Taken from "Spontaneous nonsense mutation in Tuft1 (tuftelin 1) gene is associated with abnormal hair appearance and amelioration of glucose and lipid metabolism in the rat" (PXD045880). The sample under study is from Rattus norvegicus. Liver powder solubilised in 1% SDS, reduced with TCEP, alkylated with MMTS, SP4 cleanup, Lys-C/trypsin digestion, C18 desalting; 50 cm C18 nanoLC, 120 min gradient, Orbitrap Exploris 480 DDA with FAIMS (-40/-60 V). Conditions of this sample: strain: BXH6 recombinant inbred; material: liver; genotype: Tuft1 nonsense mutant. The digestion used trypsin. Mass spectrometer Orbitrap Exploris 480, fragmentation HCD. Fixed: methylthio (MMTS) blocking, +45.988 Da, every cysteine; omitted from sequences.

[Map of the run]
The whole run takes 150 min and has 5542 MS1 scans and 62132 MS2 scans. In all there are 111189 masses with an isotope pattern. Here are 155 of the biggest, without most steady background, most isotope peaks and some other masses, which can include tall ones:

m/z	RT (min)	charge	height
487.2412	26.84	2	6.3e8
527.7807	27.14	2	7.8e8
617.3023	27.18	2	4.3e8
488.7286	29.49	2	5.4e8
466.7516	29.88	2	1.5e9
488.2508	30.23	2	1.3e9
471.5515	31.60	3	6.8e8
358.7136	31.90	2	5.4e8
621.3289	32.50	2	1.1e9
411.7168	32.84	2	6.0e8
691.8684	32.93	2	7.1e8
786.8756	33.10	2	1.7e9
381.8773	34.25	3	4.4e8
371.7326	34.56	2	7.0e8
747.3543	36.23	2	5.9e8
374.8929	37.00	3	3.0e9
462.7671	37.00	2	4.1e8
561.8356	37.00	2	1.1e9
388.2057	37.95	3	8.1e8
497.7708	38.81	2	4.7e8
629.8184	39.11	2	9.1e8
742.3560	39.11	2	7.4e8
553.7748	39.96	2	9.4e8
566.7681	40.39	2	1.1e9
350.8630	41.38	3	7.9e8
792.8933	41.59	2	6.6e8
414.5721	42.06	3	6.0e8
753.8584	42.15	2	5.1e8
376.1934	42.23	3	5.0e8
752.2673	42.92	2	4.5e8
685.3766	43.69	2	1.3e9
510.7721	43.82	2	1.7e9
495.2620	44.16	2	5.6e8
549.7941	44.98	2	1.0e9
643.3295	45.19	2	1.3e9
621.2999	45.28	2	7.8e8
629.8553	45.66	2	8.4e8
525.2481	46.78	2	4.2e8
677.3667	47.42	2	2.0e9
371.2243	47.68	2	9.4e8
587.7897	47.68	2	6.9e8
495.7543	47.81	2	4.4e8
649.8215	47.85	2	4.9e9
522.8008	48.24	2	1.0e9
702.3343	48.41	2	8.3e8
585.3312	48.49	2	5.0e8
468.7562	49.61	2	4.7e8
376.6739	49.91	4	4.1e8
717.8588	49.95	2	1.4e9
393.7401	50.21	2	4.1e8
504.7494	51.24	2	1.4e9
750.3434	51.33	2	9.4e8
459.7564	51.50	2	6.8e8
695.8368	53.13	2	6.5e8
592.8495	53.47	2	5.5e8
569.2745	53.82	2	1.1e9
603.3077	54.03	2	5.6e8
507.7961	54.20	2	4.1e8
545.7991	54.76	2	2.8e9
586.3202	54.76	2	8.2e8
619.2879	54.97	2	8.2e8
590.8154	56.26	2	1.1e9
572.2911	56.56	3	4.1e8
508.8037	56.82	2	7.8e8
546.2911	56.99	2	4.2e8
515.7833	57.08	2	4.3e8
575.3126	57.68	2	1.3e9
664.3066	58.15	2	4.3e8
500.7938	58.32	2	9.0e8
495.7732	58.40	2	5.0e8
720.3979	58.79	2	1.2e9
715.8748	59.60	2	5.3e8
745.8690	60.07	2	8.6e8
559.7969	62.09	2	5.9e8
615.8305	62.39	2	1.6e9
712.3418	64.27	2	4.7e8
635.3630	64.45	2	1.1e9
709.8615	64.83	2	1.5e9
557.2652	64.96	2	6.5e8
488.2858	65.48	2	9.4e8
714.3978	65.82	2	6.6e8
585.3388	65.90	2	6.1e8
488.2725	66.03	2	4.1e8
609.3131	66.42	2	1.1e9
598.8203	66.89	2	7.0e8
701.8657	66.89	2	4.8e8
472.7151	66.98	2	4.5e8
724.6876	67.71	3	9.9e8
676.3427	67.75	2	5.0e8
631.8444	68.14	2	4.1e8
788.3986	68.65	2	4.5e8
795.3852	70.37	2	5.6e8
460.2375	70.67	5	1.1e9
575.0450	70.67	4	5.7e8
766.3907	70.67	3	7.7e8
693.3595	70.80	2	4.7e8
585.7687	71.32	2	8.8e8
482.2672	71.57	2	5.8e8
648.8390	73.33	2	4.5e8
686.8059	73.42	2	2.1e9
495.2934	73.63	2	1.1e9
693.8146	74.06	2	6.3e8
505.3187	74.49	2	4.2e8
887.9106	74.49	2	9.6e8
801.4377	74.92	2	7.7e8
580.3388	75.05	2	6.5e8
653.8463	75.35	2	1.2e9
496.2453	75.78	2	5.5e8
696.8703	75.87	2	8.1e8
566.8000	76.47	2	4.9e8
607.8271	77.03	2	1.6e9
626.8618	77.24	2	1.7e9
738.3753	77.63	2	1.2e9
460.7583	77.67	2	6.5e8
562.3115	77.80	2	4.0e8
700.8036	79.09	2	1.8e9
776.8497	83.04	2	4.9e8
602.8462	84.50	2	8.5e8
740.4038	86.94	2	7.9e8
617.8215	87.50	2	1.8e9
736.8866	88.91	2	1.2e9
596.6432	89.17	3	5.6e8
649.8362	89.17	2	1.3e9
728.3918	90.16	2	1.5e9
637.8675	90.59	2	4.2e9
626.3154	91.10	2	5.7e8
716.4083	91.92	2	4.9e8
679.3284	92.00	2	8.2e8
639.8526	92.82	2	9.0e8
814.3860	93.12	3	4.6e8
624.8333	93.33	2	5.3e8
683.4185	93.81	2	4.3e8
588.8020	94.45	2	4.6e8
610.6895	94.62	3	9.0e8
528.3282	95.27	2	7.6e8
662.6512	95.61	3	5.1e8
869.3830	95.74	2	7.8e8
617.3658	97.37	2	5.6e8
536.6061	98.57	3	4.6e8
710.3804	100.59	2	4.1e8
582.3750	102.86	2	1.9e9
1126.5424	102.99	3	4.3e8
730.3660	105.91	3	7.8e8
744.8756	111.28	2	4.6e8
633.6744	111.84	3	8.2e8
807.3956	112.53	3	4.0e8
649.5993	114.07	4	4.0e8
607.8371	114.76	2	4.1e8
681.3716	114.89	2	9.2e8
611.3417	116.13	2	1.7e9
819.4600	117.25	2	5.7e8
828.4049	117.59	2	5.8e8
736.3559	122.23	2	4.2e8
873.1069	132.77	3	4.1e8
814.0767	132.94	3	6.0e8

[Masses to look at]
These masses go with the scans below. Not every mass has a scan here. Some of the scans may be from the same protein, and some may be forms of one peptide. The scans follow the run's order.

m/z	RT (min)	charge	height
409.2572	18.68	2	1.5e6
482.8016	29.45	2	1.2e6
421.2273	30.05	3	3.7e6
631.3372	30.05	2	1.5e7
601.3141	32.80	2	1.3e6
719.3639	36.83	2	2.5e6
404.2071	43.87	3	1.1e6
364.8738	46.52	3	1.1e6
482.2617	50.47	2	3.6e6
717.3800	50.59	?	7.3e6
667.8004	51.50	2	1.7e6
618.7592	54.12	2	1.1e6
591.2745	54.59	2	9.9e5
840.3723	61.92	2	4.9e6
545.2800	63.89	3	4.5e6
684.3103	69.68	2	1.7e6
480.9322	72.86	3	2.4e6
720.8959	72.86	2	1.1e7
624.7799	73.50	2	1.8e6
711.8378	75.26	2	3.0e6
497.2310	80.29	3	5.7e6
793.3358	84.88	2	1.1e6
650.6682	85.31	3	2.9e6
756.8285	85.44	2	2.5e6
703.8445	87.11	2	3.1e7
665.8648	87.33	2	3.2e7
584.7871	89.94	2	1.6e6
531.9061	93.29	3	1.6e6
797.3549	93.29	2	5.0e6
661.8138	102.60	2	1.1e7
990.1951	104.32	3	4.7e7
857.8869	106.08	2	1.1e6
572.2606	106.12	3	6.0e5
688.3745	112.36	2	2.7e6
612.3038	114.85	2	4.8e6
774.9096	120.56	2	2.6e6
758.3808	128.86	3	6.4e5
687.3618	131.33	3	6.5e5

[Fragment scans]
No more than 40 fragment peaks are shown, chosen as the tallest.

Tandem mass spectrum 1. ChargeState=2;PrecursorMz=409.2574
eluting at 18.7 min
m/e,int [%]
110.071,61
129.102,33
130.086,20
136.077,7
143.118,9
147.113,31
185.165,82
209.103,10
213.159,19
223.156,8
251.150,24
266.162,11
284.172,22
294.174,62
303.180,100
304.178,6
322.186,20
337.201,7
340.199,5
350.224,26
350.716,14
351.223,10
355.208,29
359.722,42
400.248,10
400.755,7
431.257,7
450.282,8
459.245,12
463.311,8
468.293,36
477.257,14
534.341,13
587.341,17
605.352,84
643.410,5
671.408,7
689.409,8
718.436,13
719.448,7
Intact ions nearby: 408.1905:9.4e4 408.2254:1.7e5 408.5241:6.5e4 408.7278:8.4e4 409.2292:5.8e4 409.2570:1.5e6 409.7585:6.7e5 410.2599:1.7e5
Peaks accounted for: {"y1": 147.113, "y2": 284.172, "y3": 355.208, "y4": 468.293, "y5": 605.352, "y5++": 303.180, "y6": 718.436, "y6++": 359.722, "b2": 213.159, "b5": 534.341, "y1-H2O": 129.102, "y1-NH3": 130.086, "y2-H2O": 266.162, "y3-H2O": 337.201, "y4-H2O": 450.282, "a2": 185.165, "parent-H2O++": 400.248, "int AH": 209.103, "int LH-CO": 223.156, "int LH": 251.150, "int HLA": 322.186, "int HLAH": 459.245, "H immonium": 110.071}
Proposed peptide: VLHLAHK (confident)
From: Geranylgeranyl transferase type-2 subunit alpha (Rabggta, Q08602)

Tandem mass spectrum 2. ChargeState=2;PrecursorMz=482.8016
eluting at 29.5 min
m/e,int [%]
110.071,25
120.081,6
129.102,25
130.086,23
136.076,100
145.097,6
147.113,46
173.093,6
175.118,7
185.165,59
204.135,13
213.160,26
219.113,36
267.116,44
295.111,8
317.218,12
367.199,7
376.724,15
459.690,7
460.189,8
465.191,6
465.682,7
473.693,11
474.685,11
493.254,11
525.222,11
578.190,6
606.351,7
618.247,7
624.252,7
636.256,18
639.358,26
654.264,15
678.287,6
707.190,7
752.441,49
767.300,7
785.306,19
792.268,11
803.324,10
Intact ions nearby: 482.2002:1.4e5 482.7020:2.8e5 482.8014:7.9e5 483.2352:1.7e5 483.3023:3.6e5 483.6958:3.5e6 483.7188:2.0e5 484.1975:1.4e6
Peaks accounted for: {"y1": 147.113, "y6": 639.358, "y7": 752.441, "y7++": 376.724, "b2": 213.160, "y1-H2O": 129.102, "y1-NH3": 130.086, "a2": 185.165, "H immonium": 110.071}
Proposed peptide: VILGAHNIK (leaning)
From: Granzyme-like protein 2 (Mcpt10, Q06606), if the peptide is right

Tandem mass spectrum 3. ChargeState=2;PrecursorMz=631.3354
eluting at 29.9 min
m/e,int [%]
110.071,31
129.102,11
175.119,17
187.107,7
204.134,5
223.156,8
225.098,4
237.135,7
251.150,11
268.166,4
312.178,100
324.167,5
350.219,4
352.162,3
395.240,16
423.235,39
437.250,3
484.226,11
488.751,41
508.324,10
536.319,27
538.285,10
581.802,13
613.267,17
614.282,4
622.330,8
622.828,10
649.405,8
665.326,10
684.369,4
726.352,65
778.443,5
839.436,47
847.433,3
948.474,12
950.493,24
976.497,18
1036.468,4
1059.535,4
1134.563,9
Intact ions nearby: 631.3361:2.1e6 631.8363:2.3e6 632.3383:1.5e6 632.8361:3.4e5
Peaks accounted for: {"y1": 175.119, "y2": 312.178, "y4": 484.226, "y5": 613.267, "y6": 726.352, "y7": 839.436, "y8": 976.497, "y8++": 488.751, "y9++": 538.285, "y10++": 581.802, "b2": 187.107, "b4": 423.235, "b5": 536.319, "b6": 649.405, "b7": 778.443, "b9": 950.493, "b3-H2O": 268.166, "a4": 395.240, "a5": 508.324, "parent-H2O++": 622.330, "parent-NH3++": 622.828, "int HI-CO": 223.156, "int VH": 237.135, "int HI": 251.150, "int SVH": 324.167, "int VHI": 350.219, "int SVHI": 437.250, "H immonium": 110.071}
Proposed peptide: VSVHIIEGDHR (confident)
From: Fatty acid synthase (Fasn, P12785)

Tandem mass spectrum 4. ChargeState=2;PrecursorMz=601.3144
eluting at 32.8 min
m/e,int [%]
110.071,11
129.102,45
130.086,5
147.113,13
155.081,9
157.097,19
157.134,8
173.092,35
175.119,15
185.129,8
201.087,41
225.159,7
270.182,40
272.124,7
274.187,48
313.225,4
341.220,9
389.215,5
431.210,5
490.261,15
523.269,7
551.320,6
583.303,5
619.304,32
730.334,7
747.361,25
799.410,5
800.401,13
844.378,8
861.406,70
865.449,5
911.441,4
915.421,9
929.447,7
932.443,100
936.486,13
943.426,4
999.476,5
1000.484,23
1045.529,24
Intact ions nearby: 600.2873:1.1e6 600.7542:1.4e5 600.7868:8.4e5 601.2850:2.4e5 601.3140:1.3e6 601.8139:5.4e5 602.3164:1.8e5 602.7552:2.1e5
Peaks accounted for: {"y1": 175.119, "y2": 274.187, "y3": 389.215, "y4": 490.261, "y5": 619.304, "y6": 747.361, "y7": 861.406, "y7++": 431.210, "y8": 932.443, "y9": 1045.529, "y9++": 523.269, "b2": 157.097, "b3": 270.182, "b4": 341.220, "y6-NH3": 730.334, "y7-NH3": 844.378, "y8-NH3": 915.421, "a2": 129.102, "a4": 313.225, "int IA-CO": 157.134, "int IA": 185.129}
Proposed peptide: GVIANQETDVR (confident)
From: Protein C-mannosyl-transferase DPY19L1 (Dpy19l1, D4AD75)

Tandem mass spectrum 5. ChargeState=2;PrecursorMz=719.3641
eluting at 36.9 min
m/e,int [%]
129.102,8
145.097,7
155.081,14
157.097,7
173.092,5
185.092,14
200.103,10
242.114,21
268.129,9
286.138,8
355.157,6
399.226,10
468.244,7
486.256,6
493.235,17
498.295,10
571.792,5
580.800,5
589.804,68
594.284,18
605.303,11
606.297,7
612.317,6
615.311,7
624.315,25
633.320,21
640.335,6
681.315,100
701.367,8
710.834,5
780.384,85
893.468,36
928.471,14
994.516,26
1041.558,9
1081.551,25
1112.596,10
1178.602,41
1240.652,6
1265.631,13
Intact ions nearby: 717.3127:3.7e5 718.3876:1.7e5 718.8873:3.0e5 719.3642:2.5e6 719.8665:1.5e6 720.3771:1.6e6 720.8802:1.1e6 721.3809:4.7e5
Peaks accounted for: {"y5": 493.235, "y6": 594.284, "y7": 681.315, "y8": 780.384, "y9": 893.468, "y10": 994.516, "y11": 1081.551, "y12": 1178.602, "y12++": 589.804, "y13": 1265.631, "y13++": 633.320, "b2": 173.092, "y12-H2O++": 580.800, "y13-H2O++": 624.315, "b2-H2O": 155.081, "b3-H2O": 242.114, "b7-H2O": 640.335, "a2": 145.097, "int SP-CO": 157.097, "int SP": 185.092, "int TSP-H2O": 268.129, "int TSP": 286.138, "int PSTL": 399.226, "int PSTLV": 498.295}
Proposed peptide: ATSPSTLVSTGSSSR (confident)
From: Microtubule-associated protein (Map4, A0A8L2QPR2)

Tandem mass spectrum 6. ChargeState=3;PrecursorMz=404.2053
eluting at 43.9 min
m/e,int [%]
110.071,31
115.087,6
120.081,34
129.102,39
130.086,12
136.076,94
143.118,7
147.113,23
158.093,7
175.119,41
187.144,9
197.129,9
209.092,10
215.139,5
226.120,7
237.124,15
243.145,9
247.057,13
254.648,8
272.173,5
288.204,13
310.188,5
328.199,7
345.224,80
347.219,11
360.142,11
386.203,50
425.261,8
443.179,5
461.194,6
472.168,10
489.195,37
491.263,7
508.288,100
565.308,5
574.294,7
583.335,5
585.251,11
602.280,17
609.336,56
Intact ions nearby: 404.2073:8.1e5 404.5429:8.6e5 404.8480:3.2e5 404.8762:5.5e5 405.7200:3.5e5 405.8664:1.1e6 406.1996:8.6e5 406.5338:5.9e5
Peaks accounted for: {"y1": 175.119, "y2": 288.204, "y3": 345.224, "y4": 508.288, "y4++": 254.648, "y5": 609.336, "b2": 243.145, "b4": 489.195, "b5": 602.280, "y1-NH3": 158.093, "y3-NH3": 328.199, "y4-NH3": 491.263, "b2-NH3": 226.120, "b4-NH3": 472.168, "b5-NH3": 585.251, "int IT-CO": 187.144, "int IT-H2O": 197.129, "int IT": 215.139, "int PC": 247.057, "int PCI": 360.142, "Y immonium": 136.076}
Proposed peptide: NKPCITYGLR (fairly confident)
From: Cytosolic non-specific dipeptidase (Cndp2, Q6Q0N1)

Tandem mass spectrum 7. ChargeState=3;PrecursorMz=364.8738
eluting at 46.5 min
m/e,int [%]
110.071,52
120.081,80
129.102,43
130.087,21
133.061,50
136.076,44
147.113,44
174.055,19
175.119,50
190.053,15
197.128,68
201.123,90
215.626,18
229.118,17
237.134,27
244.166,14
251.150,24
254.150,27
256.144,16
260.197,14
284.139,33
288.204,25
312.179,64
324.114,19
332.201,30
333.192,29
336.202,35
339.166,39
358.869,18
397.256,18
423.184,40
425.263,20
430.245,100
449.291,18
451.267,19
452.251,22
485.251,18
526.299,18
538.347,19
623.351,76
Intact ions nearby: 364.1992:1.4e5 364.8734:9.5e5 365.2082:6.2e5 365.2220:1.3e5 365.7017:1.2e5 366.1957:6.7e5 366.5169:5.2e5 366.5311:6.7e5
Peaks accounted for: {"y1": 147.113, "y2": 260.197, "y3": 397.256, "y4": 526.299, "y5": 623.351, "y5++": 312.179, "y1-H2O": 129.102, "y1-NH3": 130.087, "b3-H2O": 339.166, "b4-H2O": 452.251, "parent-H2O+++": 358.869, "H immonium": 110.071}
Proposed peptide: QLDLPEHLK (confident)
From: Riboflavin kinase (Rfk, F7FDV5)

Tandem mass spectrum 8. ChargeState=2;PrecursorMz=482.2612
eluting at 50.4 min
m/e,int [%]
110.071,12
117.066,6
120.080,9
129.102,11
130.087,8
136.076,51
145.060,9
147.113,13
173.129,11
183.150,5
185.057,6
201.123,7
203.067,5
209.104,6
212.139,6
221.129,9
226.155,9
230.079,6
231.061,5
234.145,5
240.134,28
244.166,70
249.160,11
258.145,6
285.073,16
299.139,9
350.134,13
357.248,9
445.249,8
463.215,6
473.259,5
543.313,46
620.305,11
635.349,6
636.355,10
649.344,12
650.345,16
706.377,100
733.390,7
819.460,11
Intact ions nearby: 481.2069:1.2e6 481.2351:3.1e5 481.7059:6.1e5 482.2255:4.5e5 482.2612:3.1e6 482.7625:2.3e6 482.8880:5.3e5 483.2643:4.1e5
Peaks accounted for: {"y1": 147.113, "y2": 244.166, "y3": 357.248, "y5": 543.313, "y6": 706.377, "y7": 819.460, "b2": 145.060, "b3": 258.145, "y1-H2O": 129.102, "y1-NH3": 130.087, "y2-H2O": 226.155, "b3-H2O": 240.134, "a2": 117.066, "parent-H2O++": 473.259, "int SI-CO": 173.129, "int SI": 201.123, "int YGE": 350.134, "Y immonium": 136.076}
Proposed peptide: GSIYGELPK (confident)
From: Stabilin 2 (Stab2, F1LZZ6)

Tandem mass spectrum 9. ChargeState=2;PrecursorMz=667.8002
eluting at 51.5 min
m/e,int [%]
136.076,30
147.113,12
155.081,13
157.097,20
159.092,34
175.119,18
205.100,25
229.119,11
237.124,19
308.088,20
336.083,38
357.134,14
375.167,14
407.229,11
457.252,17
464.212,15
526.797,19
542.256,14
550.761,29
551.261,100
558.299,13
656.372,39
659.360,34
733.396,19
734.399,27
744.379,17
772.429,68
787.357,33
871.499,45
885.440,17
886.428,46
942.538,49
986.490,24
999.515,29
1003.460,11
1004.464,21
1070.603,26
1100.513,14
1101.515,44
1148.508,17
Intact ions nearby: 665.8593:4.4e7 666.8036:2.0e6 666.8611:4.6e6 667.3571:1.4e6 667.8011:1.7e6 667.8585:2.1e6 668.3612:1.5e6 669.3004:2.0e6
Peaks accounted for: {"y1": 147.113, "y7": 787.357, "y8": 886.428, "y9": 999.515, "y10": 1148.508, "b2": 336.083, "a2": 308.088, "W immonium": 159.092}
Proposed peptide: WCIVSDHEATK (confident)
From: Inhibitor of carbonic anhydrase (Inhca, A0ABK0LXQ3)

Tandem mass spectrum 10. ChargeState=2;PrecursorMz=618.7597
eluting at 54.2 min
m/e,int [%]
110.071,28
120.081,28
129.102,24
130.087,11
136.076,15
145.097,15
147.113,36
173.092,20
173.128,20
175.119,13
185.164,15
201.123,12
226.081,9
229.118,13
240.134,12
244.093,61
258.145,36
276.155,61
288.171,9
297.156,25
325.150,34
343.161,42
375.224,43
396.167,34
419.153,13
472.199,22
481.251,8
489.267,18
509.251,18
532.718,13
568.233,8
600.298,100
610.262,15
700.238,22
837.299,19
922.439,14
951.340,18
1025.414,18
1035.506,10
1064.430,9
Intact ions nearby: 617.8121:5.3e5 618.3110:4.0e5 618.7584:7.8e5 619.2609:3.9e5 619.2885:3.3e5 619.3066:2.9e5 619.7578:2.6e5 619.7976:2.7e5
Peaks accounted for: {"y1": 175.119, "y5": 700.238, "y6": 837.299, "y6++": 419.153, "y7": 951.340, "y8": 1064.430, "y8++": 532.718, "y9++": 568.233, "b2": 173.092, "a2": 145.097, "H immonium": 110.071}
Proposed peptide: TALNHCNLCR (confident)
From: Dynamin-like GTPase OPA1, mitochondrial (Opa1, Q2TA68)

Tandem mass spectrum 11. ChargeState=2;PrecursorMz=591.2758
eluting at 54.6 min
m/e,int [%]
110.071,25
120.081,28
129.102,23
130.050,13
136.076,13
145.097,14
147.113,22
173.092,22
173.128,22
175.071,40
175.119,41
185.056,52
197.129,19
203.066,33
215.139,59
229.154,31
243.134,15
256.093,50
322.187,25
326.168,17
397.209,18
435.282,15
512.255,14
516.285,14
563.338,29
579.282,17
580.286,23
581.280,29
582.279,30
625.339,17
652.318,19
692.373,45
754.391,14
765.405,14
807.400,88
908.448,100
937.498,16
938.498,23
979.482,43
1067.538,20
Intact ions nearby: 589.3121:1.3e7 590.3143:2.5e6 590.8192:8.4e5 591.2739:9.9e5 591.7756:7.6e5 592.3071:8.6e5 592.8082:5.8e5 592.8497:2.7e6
Peaks accounted for: {"y1": 175.119, "y2": 322.187, "y5": 692.373, "y6": 807.400, "y7": 908.448, "y8": 979.482, "b2": 203.066, "b2-H2O": 185.056, "b3-H2O": 256.093, "a2": 175.071, "int AT-CO": 145.097, "int AT": 173.092, "F immonium": 120.081}
Proposed peptide: DSATDEQLFR (confident)
From: Geranylgeranyl transferase type-2 subunit alpha (Rabggta, Q08602)

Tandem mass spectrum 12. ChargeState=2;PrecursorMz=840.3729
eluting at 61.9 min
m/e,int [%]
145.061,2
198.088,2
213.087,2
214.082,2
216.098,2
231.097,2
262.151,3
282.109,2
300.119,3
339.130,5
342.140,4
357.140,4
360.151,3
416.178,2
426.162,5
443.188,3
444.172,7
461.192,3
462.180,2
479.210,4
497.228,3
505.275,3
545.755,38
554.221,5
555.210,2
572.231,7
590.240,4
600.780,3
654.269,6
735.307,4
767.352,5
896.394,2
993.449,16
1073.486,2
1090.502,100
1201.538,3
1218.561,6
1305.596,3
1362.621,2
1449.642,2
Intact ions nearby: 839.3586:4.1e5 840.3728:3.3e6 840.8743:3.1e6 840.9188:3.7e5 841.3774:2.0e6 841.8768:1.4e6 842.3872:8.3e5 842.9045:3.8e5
Peaks accounted for: {"y2": 262.151, "y5": 505.275, "y6": 654.269, "y7": 767.352, "y8": 896.394, "y9": 993.449, "y9++": 497.228, "y10": 1090.502, "y10++": 545.755, "y11": 1218.561, "y12": 1305.596, "y13": 1362.621, "y14": 1449.642, "b2": 231.097, "b5": 462.180, "b6": 590.240, "y10-NH3": 1073.486, "y11-NH3": 1201.538, "y11-H2O++": 600.780, "b2-H2O": 213.087, "b3-H2O": 300.119, "b4-H2O": 357.140, "b5-H2O": 444.172, "b6-H2O": 572.231, "int SG": 145.061, "int SQ-H2O": 198.088, "int SQ": 216.098, "int SGSQ": 360.151}
Proposed peptide: ETSGSQPPELCSGVSR (confident)
From: Microtubule-associated protein (Map4, A0A8L2QPR2)

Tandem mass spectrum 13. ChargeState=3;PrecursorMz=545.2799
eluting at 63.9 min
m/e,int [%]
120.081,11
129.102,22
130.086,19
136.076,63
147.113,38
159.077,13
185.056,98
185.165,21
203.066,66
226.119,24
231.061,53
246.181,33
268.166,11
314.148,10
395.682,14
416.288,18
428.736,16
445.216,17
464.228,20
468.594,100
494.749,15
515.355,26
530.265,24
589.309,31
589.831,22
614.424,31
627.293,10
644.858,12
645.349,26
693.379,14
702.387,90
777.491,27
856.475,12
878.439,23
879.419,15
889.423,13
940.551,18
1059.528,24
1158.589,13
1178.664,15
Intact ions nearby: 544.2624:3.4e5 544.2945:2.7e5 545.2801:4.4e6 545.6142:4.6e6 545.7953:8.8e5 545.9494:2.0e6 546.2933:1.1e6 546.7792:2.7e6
Peaks accounted for: {"y1": 147.113, "y2": 246.181, "y4": 416.288, "y5": 515.355, "y6": 614.424, "y7": 777.491, "y8": 940.551, "y10": 1178.664, "y10++": 589.831, "y12++": 702.387, "y12+++": 468.594, "b2": 231.061, "y1-H2O": 129.102, "y1-NH3": 130.086, "y11-H2O++": 644.858, "y11-NH3++": 645.349, "y12-H2O++": 693.379, "a2": 203.066, "int PQ": 226.119, "int PQTH": 464.228, "int PQTHY": 627.293, "Y immonium": 136.076}
Proposed peptide: DDPQTHYYVVAVVK (confident)
From: Inhibitor of carbonic anhydrase (Inhca, A0ABK0LXQ3)

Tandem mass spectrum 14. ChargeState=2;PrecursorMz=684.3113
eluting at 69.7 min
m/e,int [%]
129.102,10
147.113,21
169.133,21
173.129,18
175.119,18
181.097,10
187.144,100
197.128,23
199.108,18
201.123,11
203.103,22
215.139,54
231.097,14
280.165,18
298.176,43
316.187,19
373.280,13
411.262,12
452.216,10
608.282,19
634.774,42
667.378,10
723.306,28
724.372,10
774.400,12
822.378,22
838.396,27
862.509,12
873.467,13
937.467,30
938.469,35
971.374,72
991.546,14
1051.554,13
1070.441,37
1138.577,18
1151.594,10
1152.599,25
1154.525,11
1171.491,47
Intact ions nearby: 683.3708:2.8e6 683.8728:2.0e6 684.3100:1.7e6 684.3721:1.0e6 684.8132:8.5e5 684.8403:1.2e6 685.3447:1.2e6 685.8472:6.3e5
Peaks accounted for: {"y1": 175.119, "y5": 608.282, "y6": 723.306, "y7": 822.378, "y8": 971.374, "y9": 1070.441, "y10": 1171.491, "y11++": 634.774, "b2": 197.128, "b3": 298.176, "b3-H2O": 280.165, "a2": 169.133, "int TV-CO": 173.129, "int PT-H2O": 181.097, "int PT": 199.108, "int TV": 201.123}
Proposed peptide: VPTVCVDMSTNR (confident)
From: Serine/threonine-protein kinase A-Raf (Araf, P14056)
Likely co-fragmented peptide: TLTIVDTGIGM[Oxidation]TK, charge 2, m/z 683.37; its peaks: y1 147.113, b2 215.139, b3 316.187, y4 452.216, y8 838.396, y9 937.467, y11 1151.594

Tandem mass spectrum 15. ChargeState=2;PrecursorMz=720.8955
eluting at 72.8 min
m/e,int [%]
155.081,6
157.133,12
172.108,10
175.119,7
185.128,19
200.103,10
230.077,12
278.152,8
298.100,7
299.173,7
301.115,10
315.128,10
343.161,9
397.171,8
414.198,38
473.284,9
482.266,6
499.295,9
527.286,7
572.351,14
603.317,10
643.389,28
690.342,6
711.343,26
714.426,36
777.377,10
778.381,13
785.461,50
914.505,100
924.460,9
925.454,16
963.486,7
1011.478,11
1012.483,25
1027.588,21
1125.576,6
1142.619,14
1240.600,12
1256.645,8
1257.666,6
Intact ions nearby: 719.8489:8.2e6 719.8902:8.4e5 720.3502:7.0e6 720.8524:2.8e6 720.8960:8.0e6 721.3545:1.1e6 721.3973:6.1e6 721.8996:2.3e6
Peaks accounted for: {"y1": 175.119, "y4": 473.284, "y5": 572.351, "y6": 643.389, "y7": 714.426, "y8": 785.461, "y9": 914.505, "y10": 1027.588, "y11": 1142.619, "b2": 185.128, "b3": 299.173, "b4": 414.198, "b5": 527.286, "b4-NH3": 397.171, "a2": 157.133, "int ND": 230.077, "int AND": 301.115, "int NDI": 343.161}
Proposed peptide: LANDIEAAAVQAVR (confident)
From: GDH/6PGL endoplasmic bifunctional protein (H6pd, A6IUC4)
Likely co-fragmented peptide: QADLSFSSPVEMK, charge 2, m/z 719.85; its peaks: b2 200.103, y2 278.152, b3 315.128, y5 603.317, y7 777.377, y9 1011.478

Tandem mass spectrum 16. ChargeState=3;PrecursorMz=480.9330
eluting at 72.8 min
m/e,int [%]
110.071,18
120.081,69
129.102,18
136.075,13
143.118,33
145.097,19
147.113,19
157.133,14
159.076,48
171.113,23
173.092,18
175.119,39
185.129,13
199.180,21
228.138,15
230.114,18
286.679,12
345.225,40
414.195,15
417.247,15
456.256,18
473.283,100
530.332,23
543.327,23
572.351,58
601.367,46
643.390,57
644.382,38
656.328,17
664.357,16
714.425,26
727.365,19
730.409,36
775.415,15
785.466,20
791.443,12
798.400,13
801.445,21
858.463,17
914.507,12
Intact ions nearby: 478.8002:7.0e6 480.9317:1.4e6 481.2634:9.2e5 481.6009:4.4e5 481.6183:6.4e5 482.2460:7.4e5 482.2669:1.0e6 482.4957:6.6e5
The same neutral mass as scan 15, in a different charge state and at about the same time. The peaks in common include scan 15's b4, y1, y4, y5, y6, y7, y8 and y9.
Peaks accounted for: {"y1": 175.119, "y3": 345.225, "y4": 473.283, "y5": 572.351, "y5++": 286.679, "y6": 643.390, "y7": 714.425, "y8": 785.466, "y9": 914.507, "y13++": 664.357, "b2": 185.129, "b4": 414.195, "b6": 656.328, "b7": 727.365, "b8": 798.400, "y4-NH3": 456.256, "a2": 157.133, "int AV-CO": 143.118, "int AV": 171.113}
Proposed peptide: LANDIEAAAVQAVR (confident)
From: GDH/6PGL endoplasmic bifunctional protein (H6pd, A6IUC4)

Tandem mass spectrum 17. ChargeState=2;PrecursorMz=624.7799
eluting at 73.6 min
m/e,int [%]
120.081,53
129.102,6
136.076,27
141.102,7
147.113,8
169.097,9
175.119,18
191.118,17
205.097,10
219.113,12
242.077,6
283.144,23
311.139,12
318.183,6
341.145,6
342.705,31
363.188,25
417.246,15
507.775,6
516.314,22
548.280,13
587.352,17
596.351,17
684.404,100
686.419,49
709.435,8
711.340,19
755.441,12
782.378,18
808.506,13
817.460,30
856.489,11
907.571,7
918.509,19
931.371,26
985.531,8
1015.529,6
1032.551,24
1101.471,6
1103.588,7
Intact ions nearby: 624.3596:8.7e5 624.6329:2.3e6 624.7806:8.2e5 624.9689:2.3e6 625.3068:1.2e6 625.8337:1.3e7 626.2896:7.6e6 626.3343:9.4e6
Peaks accounted for: {"y1": 175.119, "y5": 548.280, "y6": 711.340, "y7": 782.378, "y8": 931.371, "y10": 1101.471, "b2": 205.097, "b3": 318.183, "F immonium": 120.081, "Y immonium": 136.076}
Proposed peptide: FGLCAYTSQGR (confident)
From: Valine--tRNA ligase (Vars1, Q04462)

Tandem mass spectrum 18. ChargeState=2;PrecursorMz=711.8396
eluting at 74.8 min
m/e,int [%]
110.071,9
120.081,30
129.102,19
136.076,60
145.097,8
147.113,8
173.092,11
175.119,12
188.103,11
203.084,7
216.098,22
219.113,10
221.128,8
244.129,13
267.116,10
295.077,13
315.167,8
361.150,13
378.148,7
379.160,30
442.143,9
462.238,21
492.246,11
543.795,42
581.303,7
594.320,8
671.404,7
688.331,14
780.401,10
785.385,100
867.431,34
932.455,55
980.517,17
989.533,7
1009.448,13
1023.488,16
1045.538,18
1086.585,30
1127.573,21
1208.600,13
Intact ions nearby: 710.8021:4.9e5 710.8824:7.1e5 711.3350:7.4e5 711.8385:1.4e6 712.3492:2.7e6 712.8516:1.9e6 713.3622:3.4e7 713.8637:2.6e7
Peaks accounted for: {"y1": 147.113, "y8": 1009.448, "b2": 173.092, "b3": 244.129, "b4": 315.167, "y1-H2O": 129.102, "a2": 145.097, "F immonium": 120.081, "Y immonium": 136.076}
Proposed peptide: TAAAVFNM[Oxidation]SYFGK (fairly confident)
From: Sarcosine dehydrogenase, mitochondrial (Sardh, Q64380)

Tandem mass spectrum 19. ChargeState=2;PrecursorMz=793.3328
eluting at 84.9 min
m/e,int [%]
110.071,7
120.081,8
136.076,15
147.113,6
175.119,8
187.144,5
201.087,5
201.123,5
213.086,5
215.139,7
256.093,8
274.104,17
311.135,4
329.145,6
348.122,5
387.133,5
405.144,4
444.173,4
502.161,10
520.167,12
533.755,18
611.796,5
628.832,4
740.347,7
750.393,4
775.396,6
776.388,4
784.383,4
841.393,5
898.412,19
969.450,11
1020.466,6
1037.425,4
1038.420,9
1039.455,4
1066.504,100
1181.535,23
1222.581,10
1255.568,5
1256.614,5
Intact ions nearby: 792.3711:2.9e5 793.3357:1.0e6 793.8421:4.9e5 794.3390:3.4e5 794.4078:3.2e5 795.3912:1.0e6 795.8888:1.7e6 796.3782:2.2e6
Peaks accounted for: {"y1": 175.119, "y6": 740.347, "y7": 841.393, "y8": 898.412, "y9": 969.450, "y10": 1066.504, "y10++": 533.755, "y11": 1181.535, "b3": 274.104, "b4": 405.144, "b5": 520.167, "b3-H2O": 256.093, "b4-H2O": 387.133, "b5-H2O": 502.161, "int TL-CO": 187.144, "int DP": 213.086, "int TL": 215.139, "int TMD": 348.122}
Proposed peptide: DGTMDPAGTCTTLTR (fairly confident)
From: Sarcosine dehydrogenase, mitochondrial (Sardh, Q64380)

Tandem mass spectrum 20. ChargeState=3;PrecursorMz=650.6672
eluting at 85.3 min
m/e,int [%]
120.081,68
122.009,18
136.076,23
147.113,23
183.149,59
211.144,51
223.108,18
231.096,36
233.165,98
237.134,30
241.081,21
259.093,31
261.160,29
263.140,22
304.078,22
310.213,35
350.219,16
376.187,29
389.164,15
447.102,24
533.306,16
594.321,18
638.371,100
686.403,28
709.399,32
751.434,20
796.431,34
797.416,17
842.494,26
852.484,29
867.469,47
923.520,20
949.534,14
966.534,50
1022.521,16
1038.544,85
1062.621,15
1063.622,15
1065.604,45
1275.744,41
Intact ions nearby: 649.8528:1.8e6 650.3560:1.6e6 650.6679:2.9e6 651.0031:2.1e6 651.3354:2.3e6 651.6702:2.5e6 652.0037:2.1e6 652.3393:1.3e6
Peaks accounted for: {"y1": 147.113, "y7": 709.399, "y8": 796.431, "y9": 867.469, "y10": 966.534, "y11": 1065.604, "y11++": 533.306, "y13": 1275.744, "y13++": 638.371, "b2": 259.093, "y14-NH3++": 686.403, "b2-H2O": 241.081, "b4-H2O": 447.102, "a2": 231.096, "int CGP": 304.078, "int PIV": 310.213}
Proposed peptide: EECGPLPIVVASPHGALSK (fairly confident)
From: Small ribosomal subunit protein uS5m (Mrps5, D3ZYT2)
Likely co-fragmented peptide: LFDATLTQYVK, charge 2, m/z 649.85; its peaks: b2 261.160, b3 376.187, y6 751.434, y7 852.484, y8 923.520, y9 1038.544

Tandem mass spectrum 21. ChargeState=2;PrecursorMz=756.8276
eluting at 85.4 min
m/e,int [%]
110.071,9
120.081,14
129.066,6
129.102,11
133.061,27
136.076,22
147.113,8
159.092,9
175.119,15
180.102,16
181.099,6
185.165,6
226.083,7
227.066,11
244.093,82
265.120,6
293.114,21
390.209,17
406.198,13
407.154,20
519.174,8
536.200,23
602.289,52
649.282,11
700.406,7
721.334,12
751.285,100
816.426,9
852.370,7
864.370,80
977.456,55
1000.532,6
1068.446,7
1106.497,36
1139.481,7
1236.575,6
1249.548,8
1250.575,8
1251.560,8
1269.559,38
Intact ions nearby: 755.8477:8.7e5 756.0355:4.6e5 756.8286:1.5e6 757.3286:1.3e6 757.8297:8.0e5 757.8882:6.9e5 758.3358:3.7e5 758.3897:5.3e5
Peaks accounted for: {"y1": 175.119, "y3": 390.209, "y5": 602.289, "y6": 751.285, "y7": 864.370, "y8": 977.456, "y9": 1106.497, "y10": 1269.559, "b2": 244.093, "b3": 407.154, "b4": 536.200, "b5": 649.282, "y10-H2O": 1251.560, "b2-H2O": 226.083, "b2-NH3": 227.066, "b4-NH3": 519.174, "int YE-CO": 265.120, "int YE": 293.114, "int YEL": 406.198, "Y immonium": 136.076}
Proposed peptide: DQYELLCPDNTR (confident)
From: Inhibitor of carbonic anhydrase (Inhca, A0ABK0LXQ3)

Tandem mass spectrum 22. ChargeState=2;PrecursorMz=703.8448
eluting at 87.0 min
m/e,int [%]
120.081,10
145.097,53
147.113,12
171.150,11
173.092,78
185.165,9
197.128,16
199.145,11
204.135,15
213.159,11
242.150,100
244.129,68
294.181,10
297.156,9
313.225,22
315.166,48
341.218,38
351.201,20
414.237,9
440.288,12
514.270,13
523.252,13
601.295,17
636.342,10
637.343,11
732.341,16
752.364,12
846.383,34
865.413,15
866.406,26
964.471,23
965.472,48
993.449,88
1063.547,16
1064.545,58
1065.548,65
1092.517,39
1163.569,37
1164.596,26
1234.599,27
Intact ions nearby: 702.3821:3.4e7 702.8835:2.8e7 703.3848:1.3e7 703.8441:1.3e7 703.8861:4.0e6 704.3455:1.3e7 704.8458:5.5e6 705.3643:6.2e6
Compared with scan 18, the neutral mass is about 15.99 Da lighter. Shared peaks include scan 18's b2, b3, b4 and y1. Shifted by that mass: scan 18's y8 to 993.449.
Peaks accounted for: {"y1": 147.113, "y2": 204.135, "y3": 351.201, "y4": 514.270, "y5": 601.295, "y6": 732.341, "y7": 846.383, "y8": 993.449, "y9": 1092.517, "y10": 1163.569, "y11": 1234.599, "b2": 173.092, "b3": 244.129, "b4": 315.166, "b5": 414.237, "b4-H2O": 297.156, "a2": 145.097, "int AAV": 242.150, "F immonium": 120.081}
Proposed peptide: TAAAVFNMSYFGK (confident)
From: Sarcosine dehydrogenase, mitochondrial (Sardh, Q64380)

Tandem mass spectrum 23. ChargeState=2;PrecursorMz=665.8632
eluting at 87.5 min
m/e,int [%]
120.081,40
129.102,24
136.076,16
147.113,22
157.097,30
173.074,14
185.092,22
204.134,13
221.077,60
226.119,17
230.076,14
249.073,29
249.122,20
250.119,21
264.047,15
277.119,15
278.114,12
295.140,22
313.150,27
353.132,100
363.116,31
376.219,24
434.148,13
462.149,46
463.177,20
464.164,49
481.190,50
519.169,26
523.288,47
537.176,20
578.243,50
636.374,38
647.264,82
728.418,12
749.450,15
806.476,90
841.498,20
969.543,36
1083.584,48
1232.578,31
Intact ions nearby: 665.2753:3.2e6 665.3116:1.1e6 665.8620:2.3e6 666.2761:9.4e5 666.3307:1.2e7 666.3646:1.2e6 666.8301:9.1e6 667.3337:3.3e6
Peaks accounted for: {"y1": 147.113, "y6": 728.418, "y7": 841.498, "b3": 230.076, "y1-H2O": 129.102, "F immonium": 120.081}
Proposed peptide: DGGFLLMHTVLK (fairly confident)
From: Fatty acid synthase (Fasn, P12785)

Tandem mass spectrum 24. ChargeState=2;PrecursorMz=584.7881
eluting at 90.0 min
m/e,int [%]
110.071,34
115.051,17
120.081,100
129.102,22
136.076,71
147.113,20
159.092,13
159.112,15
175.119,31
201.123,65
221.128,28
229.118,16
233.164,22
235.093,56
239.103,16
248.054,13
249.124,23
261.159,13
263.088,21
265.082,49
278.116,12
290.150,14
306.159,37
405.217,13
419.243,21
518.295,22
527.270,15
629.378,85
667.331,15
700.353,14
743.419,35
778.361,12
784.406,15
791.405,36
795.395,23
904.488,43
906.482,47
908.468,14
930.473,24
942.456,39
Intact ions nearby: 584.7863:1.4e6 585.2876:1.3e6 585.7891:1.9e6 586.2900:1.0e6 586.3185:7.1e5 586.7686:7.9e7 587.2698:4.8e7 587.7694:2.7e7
Peaks accounted for: {"y1": 175.119, "y3": 419.243, "y5": 629.378, "y6": 743.419, "y7": 906.482, "b2": 263.088, "a2": 235.093, "F immonium": 120.081, "Y immonium": 136.076}
Proposed peptide: CIYNPLPFR (confident)
From: Stabilin 2 (Stab2, F1LZZ6)

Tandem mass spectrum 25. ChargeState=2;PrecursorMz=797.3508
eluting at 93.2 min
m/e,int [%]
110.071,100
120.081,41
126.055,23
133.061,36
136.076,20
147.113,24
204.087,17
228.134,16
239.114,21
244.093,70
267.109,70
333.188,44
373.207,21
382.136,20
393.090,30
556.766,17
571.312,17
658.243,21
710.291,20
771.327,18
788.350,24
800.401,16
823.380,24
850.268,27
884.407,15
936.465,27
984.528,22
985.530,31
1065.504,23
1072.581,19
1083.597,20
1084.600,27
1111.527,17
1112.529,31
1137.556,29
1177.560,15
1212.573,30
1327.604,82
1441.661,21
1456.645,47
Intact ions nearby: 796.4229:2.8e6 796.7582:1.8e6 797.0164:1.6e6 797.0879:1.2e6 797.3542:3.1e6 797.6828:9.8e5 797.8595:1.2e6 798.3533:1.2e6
Peaks accounted for: {"y3": 333.188, "y6": 710.291, "y7": 823.380, "y8": 936.465, "y9": 1065.504, "y10": 1212.573, "y11": 1327.604, "y12": 1456.645, "b2": 267.109, "b3": 382.136, "b5": 658.243, "b6": 771.327, "b7": 884.407, "a2": 239.114, "parent-H2O++": 788.350, "H immonium": 110.071, "F immonium": 120.081}
Proposed peptide: HEDFELLCLDGTR (fairly confident)
From: Inhibitor of carbonic anhydrase (Inhca, A0ABK0LXQ3)

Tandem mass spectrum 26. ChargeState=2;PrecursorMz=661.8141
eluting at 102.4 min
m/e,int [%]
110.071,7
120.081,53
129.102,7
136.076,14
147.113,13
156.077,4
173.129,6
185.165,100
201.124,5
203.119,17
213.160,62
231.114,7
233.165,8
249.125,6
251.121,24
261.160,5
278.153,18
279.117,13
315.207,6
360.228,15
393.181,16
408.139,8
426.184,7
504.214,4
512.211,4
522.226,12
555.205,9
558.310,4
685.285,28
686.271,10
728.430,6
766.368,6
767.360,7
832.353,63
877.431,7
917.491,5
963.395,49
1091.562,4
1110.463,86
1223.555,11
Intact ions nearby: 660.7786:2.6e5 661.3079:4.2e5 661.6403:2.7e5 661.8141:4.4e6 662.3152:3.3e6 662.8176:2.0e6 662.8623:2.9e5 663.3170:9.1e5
Peaks accounted for: {"y1": 147.113, "y2": 278.153, "y3": 393.181, "y4": 522.226, "y5": 685.285, "y6": 832.353, "y7": 963.395, "y8": 1110.463, "y9": 1223.555, "b2": 213.160, "b3": 360.228, "y1-H2O": 129.102, "y4-H2O": 504.214, "a2": 185.165, "int LF-CO": 233.165, "int FM-CO": 251.121, "int LF": 261.160, "int FM": 279.117, "int YED": 408.139, "int FMF": 426.184, "int FYED": 555.205, "F immonium": 120.081, "Y immonium": 136.076}
Proposed peptide: VLFMFYEDMK (confident)
From: Sulfotransferase 1E1 (Sult1e1, P52844)

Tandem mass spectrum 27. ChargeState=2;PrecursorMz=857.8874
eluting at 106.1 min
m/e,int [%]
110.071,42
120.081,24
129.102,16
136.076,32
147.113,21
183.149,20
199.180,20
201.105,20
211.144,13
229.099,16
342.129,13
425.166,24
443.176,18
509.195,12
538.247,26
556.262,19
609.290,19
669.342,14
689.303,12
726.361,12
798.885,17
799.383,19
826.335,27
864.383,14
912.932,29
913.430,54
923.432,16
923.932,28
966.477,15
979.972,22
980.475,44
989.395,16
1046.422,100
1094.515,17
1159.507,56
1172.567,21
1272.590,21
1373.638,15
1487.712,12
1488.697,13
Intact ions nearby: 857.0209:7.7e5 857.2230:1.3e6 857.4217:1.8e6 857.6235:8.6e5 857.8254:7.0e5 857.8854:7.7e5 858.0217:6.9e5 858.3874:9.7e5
Peaks accounted for: {"y4": 509.195, "y7": 826.335, "y8": 989.395, "y9": 1046.422, "y10": 1159.507, "y11": 1272.590, "y12": 1373.638, "b3": 342.129, "b4": 443.176, "b5": 556.262, "b6": 669.342, "b7": 726.361, "b4-H2O": 425.166, "b5-H2O": 538.247, "Y immonium": 136.076}
Proposed peptide: DPETLLGYSMVGCQR (confident)
From: Fatty acid synthase (Fasn, P12785)

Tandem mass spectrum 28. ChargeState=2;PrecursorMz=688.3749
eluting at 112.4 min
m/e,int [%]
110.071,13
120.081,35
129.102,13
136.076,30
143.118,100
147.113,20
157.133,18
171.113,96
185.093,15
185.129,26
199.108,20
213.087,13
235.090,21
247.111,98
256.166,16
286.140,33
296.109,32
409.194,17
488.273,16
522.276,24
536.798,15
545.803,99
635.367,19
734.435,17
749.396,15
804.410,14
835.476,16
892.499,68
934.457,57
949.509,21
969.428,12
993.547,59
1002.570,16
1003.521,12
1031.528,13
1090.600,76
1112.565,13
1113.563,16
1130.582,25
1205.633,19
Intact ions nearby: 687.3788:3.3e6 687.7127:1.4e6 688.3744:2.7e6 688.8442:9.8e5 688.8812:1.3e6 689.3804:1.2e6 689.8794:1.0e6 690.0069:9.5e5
Peaks accounted for: {"y1": 147.113, "y2": 296.109, "y3": 409.194, "y4": 522.276, "y5": 635.367, "y6": 734.435, "y7": 835.476, "y8": 892.499, "y9": 993.547, "y10": 1090.600, "y10++": 545.803, "y11": 1205.633, "b2": 171.113, "b3": 286.140, "y1-H2O": 129.102, "y9-H2O++": 488.273, "y10-H2O++": 536.798, "a2": 143.118, "int DP-CO": 185.093, "int PT": 199.108, "int DP": 213.087}
Proposed peptide: GLDPTGTVILLCK (confident)
From: SKI2 subunit of superkiller complex (Skic2, A0ABK0KVJ4)

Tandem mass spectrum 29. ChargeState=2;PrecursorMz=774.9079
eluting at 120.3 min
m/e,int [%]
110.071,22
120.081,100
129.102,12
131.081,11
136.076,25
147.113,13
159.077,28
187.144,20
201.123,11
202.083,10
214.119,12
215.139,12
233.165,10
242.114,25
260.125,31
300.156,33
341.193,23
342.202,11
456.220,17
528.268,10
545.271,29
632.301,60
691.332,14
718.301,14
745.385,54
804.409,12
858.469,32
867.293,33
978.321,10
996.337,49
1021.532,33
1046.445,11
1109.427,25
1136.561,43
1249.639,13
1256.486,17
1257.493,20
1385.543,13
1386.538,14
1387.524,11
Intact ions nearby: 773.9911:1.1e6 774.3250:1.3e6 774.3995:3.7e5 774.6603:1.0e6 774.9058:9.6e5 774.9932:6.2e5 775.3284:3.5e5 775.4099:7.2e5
Peaks accounted for: {"y5": 545.271, "y6": 632.301, "y7": 745.385, "y8": 858.469, "y9": 1021.532, "y10": 1136.561, "y11": 1249.639, "b3": 300.156, "b5": 528.268, "b6": 691.332, "b7": 804.409, "a2": 159.077, "int LS": 201.123, "int DIL": 342.202, "Y immonium": 136.076}
Proposed peptide: ADILDYLLSPEGSR (fairly confident)
From: Stabilin 2 (Stab2, F1LZZ6)

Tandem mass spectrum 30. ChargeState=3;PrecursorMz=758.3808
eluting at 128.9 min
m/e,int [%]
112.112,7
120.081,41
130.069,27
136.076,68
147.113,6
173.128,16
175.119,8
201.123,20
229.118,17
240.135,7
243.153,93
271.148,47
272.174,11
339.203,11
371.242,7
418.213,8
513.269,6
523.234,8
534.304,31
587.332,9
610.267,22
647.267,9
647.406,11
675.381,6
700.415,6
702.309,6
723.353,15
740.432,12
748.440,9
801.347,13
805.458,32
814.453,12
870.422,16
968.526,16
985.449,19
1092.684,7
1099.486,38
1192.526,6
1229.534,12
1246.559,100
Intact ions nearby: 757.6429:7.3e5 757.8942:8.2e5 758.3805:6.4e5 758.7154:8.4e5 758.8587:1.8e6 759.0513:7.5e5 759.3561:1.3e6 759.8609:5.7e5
Peaks accounted for: {"y1": 175.119, "y2": 272.174, "y3": 371.242, "y4": 534.304, "y6": 748.440, "y7": 805.458, "y8": 968.526, "b2": 229.118, "b10": 1192.526, "a2": 201.123, "Y immonium": 136.076}
Proposed peptide: DLYPLM[Oxidation]NVDDLYGTLYVPR (confident)
From: Sarcosine dehydrogenase, mitochondrial (Sardh, Q64380)

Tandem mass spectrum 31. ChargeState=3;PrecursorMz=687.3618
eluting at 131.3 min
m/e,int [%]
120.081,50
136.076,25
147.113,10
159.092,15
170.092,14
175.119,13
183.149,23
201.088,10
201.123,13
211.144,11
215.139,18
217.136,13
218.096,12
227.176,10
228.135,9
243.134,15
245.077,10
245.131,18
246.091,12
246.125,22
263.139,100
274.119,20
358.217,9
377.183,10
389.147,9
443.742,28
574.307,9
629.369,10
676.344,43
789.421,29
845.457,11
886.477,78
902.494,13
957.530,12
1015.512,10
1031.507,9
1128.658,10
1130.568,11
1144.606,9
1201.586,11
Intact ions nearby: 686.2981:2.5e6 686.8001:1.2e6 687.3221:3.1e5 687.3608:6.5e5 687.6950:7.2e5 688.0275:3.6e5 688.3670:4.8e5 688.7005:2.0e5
Peaks accounted for: {"y1": 175.119, "y5": 676.344, "y6": 789.421, "y7": 886.477, "y7++": 443.742, "y10": 1201.586, "b6": 629.369, "int LLM": 358.217, "W immonium": 159.092}
Proposed peptide: MGTLLLMVDEAPLSVEWR (fairly confident)
From: Geranylgeranyl transferase type-2 subunit alpha (Rabggta, Q08602)

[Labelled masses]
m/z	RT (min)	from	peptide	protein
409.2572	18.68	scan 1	VLHLAHK	Rabggta
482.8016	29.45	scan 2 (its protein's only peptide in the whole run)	VILGAHNIK (uncertain)	Mcpt10, if the peptide is right (rests on one peptide)
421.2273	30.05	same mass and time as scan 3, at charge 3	VSVHIIEGDHR	Fasn
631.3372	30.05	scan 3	VSVHIIEGDHR	Fasn
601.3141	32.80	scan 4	GVIANQETDVR	Dpy19l1
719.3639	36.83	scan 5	ATSPSTLVSTGSSSR	Map4
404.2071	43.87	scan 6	NKPCITYGLR	Cndp2
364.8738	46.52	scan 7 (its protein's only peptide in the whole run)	QLDLPEHLK	Rfk (rests on one peptide)
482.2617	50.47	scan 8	GSIYGELPK	Stab2
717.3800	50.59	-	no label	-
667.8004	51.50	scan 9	WCIVSDHEATK	Inhca
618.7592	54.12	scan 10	TALNHCNLCR	Opa1
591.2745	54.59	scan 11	DSATDEQLFR	Rabggta
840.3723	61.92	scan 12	ETSGSQPPELCSGVSR	Map4
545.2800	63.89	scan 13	DDPQTHYYVVAVVK	Inhca
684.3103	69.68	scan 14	VPTVCVDMSTNR	Araf
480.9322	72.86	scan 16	LANDIEAAAVQAVR	H6pd
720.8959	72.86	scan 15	LANDIEAAAVQAVR	H6pd
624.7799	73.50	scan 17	FGLCAYTSQGR	Vars1
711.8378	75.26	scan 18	TAAAVFNM[Oxidation]SYFGK	Sardh
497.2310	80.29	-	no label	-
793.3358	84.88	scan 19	DGTMDPAGTCTTLTR	Sardh
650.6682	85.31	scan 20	EECGPLPIVVASPHGALSK	Mrps5
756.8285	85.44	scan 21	DQYELLCPDNTR	Inhca
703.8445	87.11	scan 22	TAAAVFNMSYFGK	Sardh
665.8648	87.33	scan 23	DGGFLLMHTVLK	Fasn
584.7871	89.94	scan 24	CIYNPLPFR	Stab2
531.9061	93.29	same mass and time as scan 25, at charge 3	HEDFELLCLDGTR	Inhca
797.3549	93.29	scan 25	HEDFELLCLDGTR	Inhca
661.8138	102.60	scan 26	VLFMFYEDMK	Sult1e1
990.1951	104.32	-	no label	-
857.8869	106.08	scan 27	DPETLLGYSMVGCQR	Fasn
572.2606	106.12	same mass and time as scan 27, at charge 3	DPETLLGYSMVGCQR	Fasn
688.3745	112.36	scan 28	GLDPTGTVILLCK	Skic2
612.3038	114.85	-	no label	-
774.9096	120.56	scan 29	ADILDYLLSPEGSR	Stab2
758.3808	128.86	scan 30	DLYPLM[Oxidation]NVDDLYGTLYVPR	Sardh
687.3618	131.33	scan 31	MGTLLLMVDEAPLSVEWR	Rabggta

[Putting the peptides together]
- Scans 1, 11 and 31: 3 peptides of Geranylgeranyl transferase type-2 subunit alpha (Rabggta, Q08602). These scans cover residues 271-288, 344-353 and 445-451 of its 567 residues.
- Scans 3, 23 and 27: 3 peptides of Fatty acid synthase (Fasn, P12785). These scans cover residues 123-137, 1333-1344 and 2466-2476 of its 2505 residues.
- Scans 5 and 12: 2 peptides of Microtubule-associated protein (Map4, A0A8L2QPR2). These scans cover residues 627-642 and 784-798 of its 1109 residues.
- Scans 8, 24 and 29: 3 peptides of Stabilin 2 (Stab2, F1LZZ6). These scans cover residues 572-585, 1600-1608 and 1927-1935 of its 2561 residues.
- Scans 9, 13, 21 and 25: 4 peptides of Inhibitor of carbonic anhydrase (Inhca, A0ABK0LXQ3). These scans cover residues 135-145, 216-229, 348-359 and 686-698 of its 808 residues.
- Scans 18, 19, 22 and 30: 3 peptides of Sarcosine dehydrogenase, mitochondrial (Sardh, Q64380). These scans cover residues 190-223 and 567-579 of its 919 residues.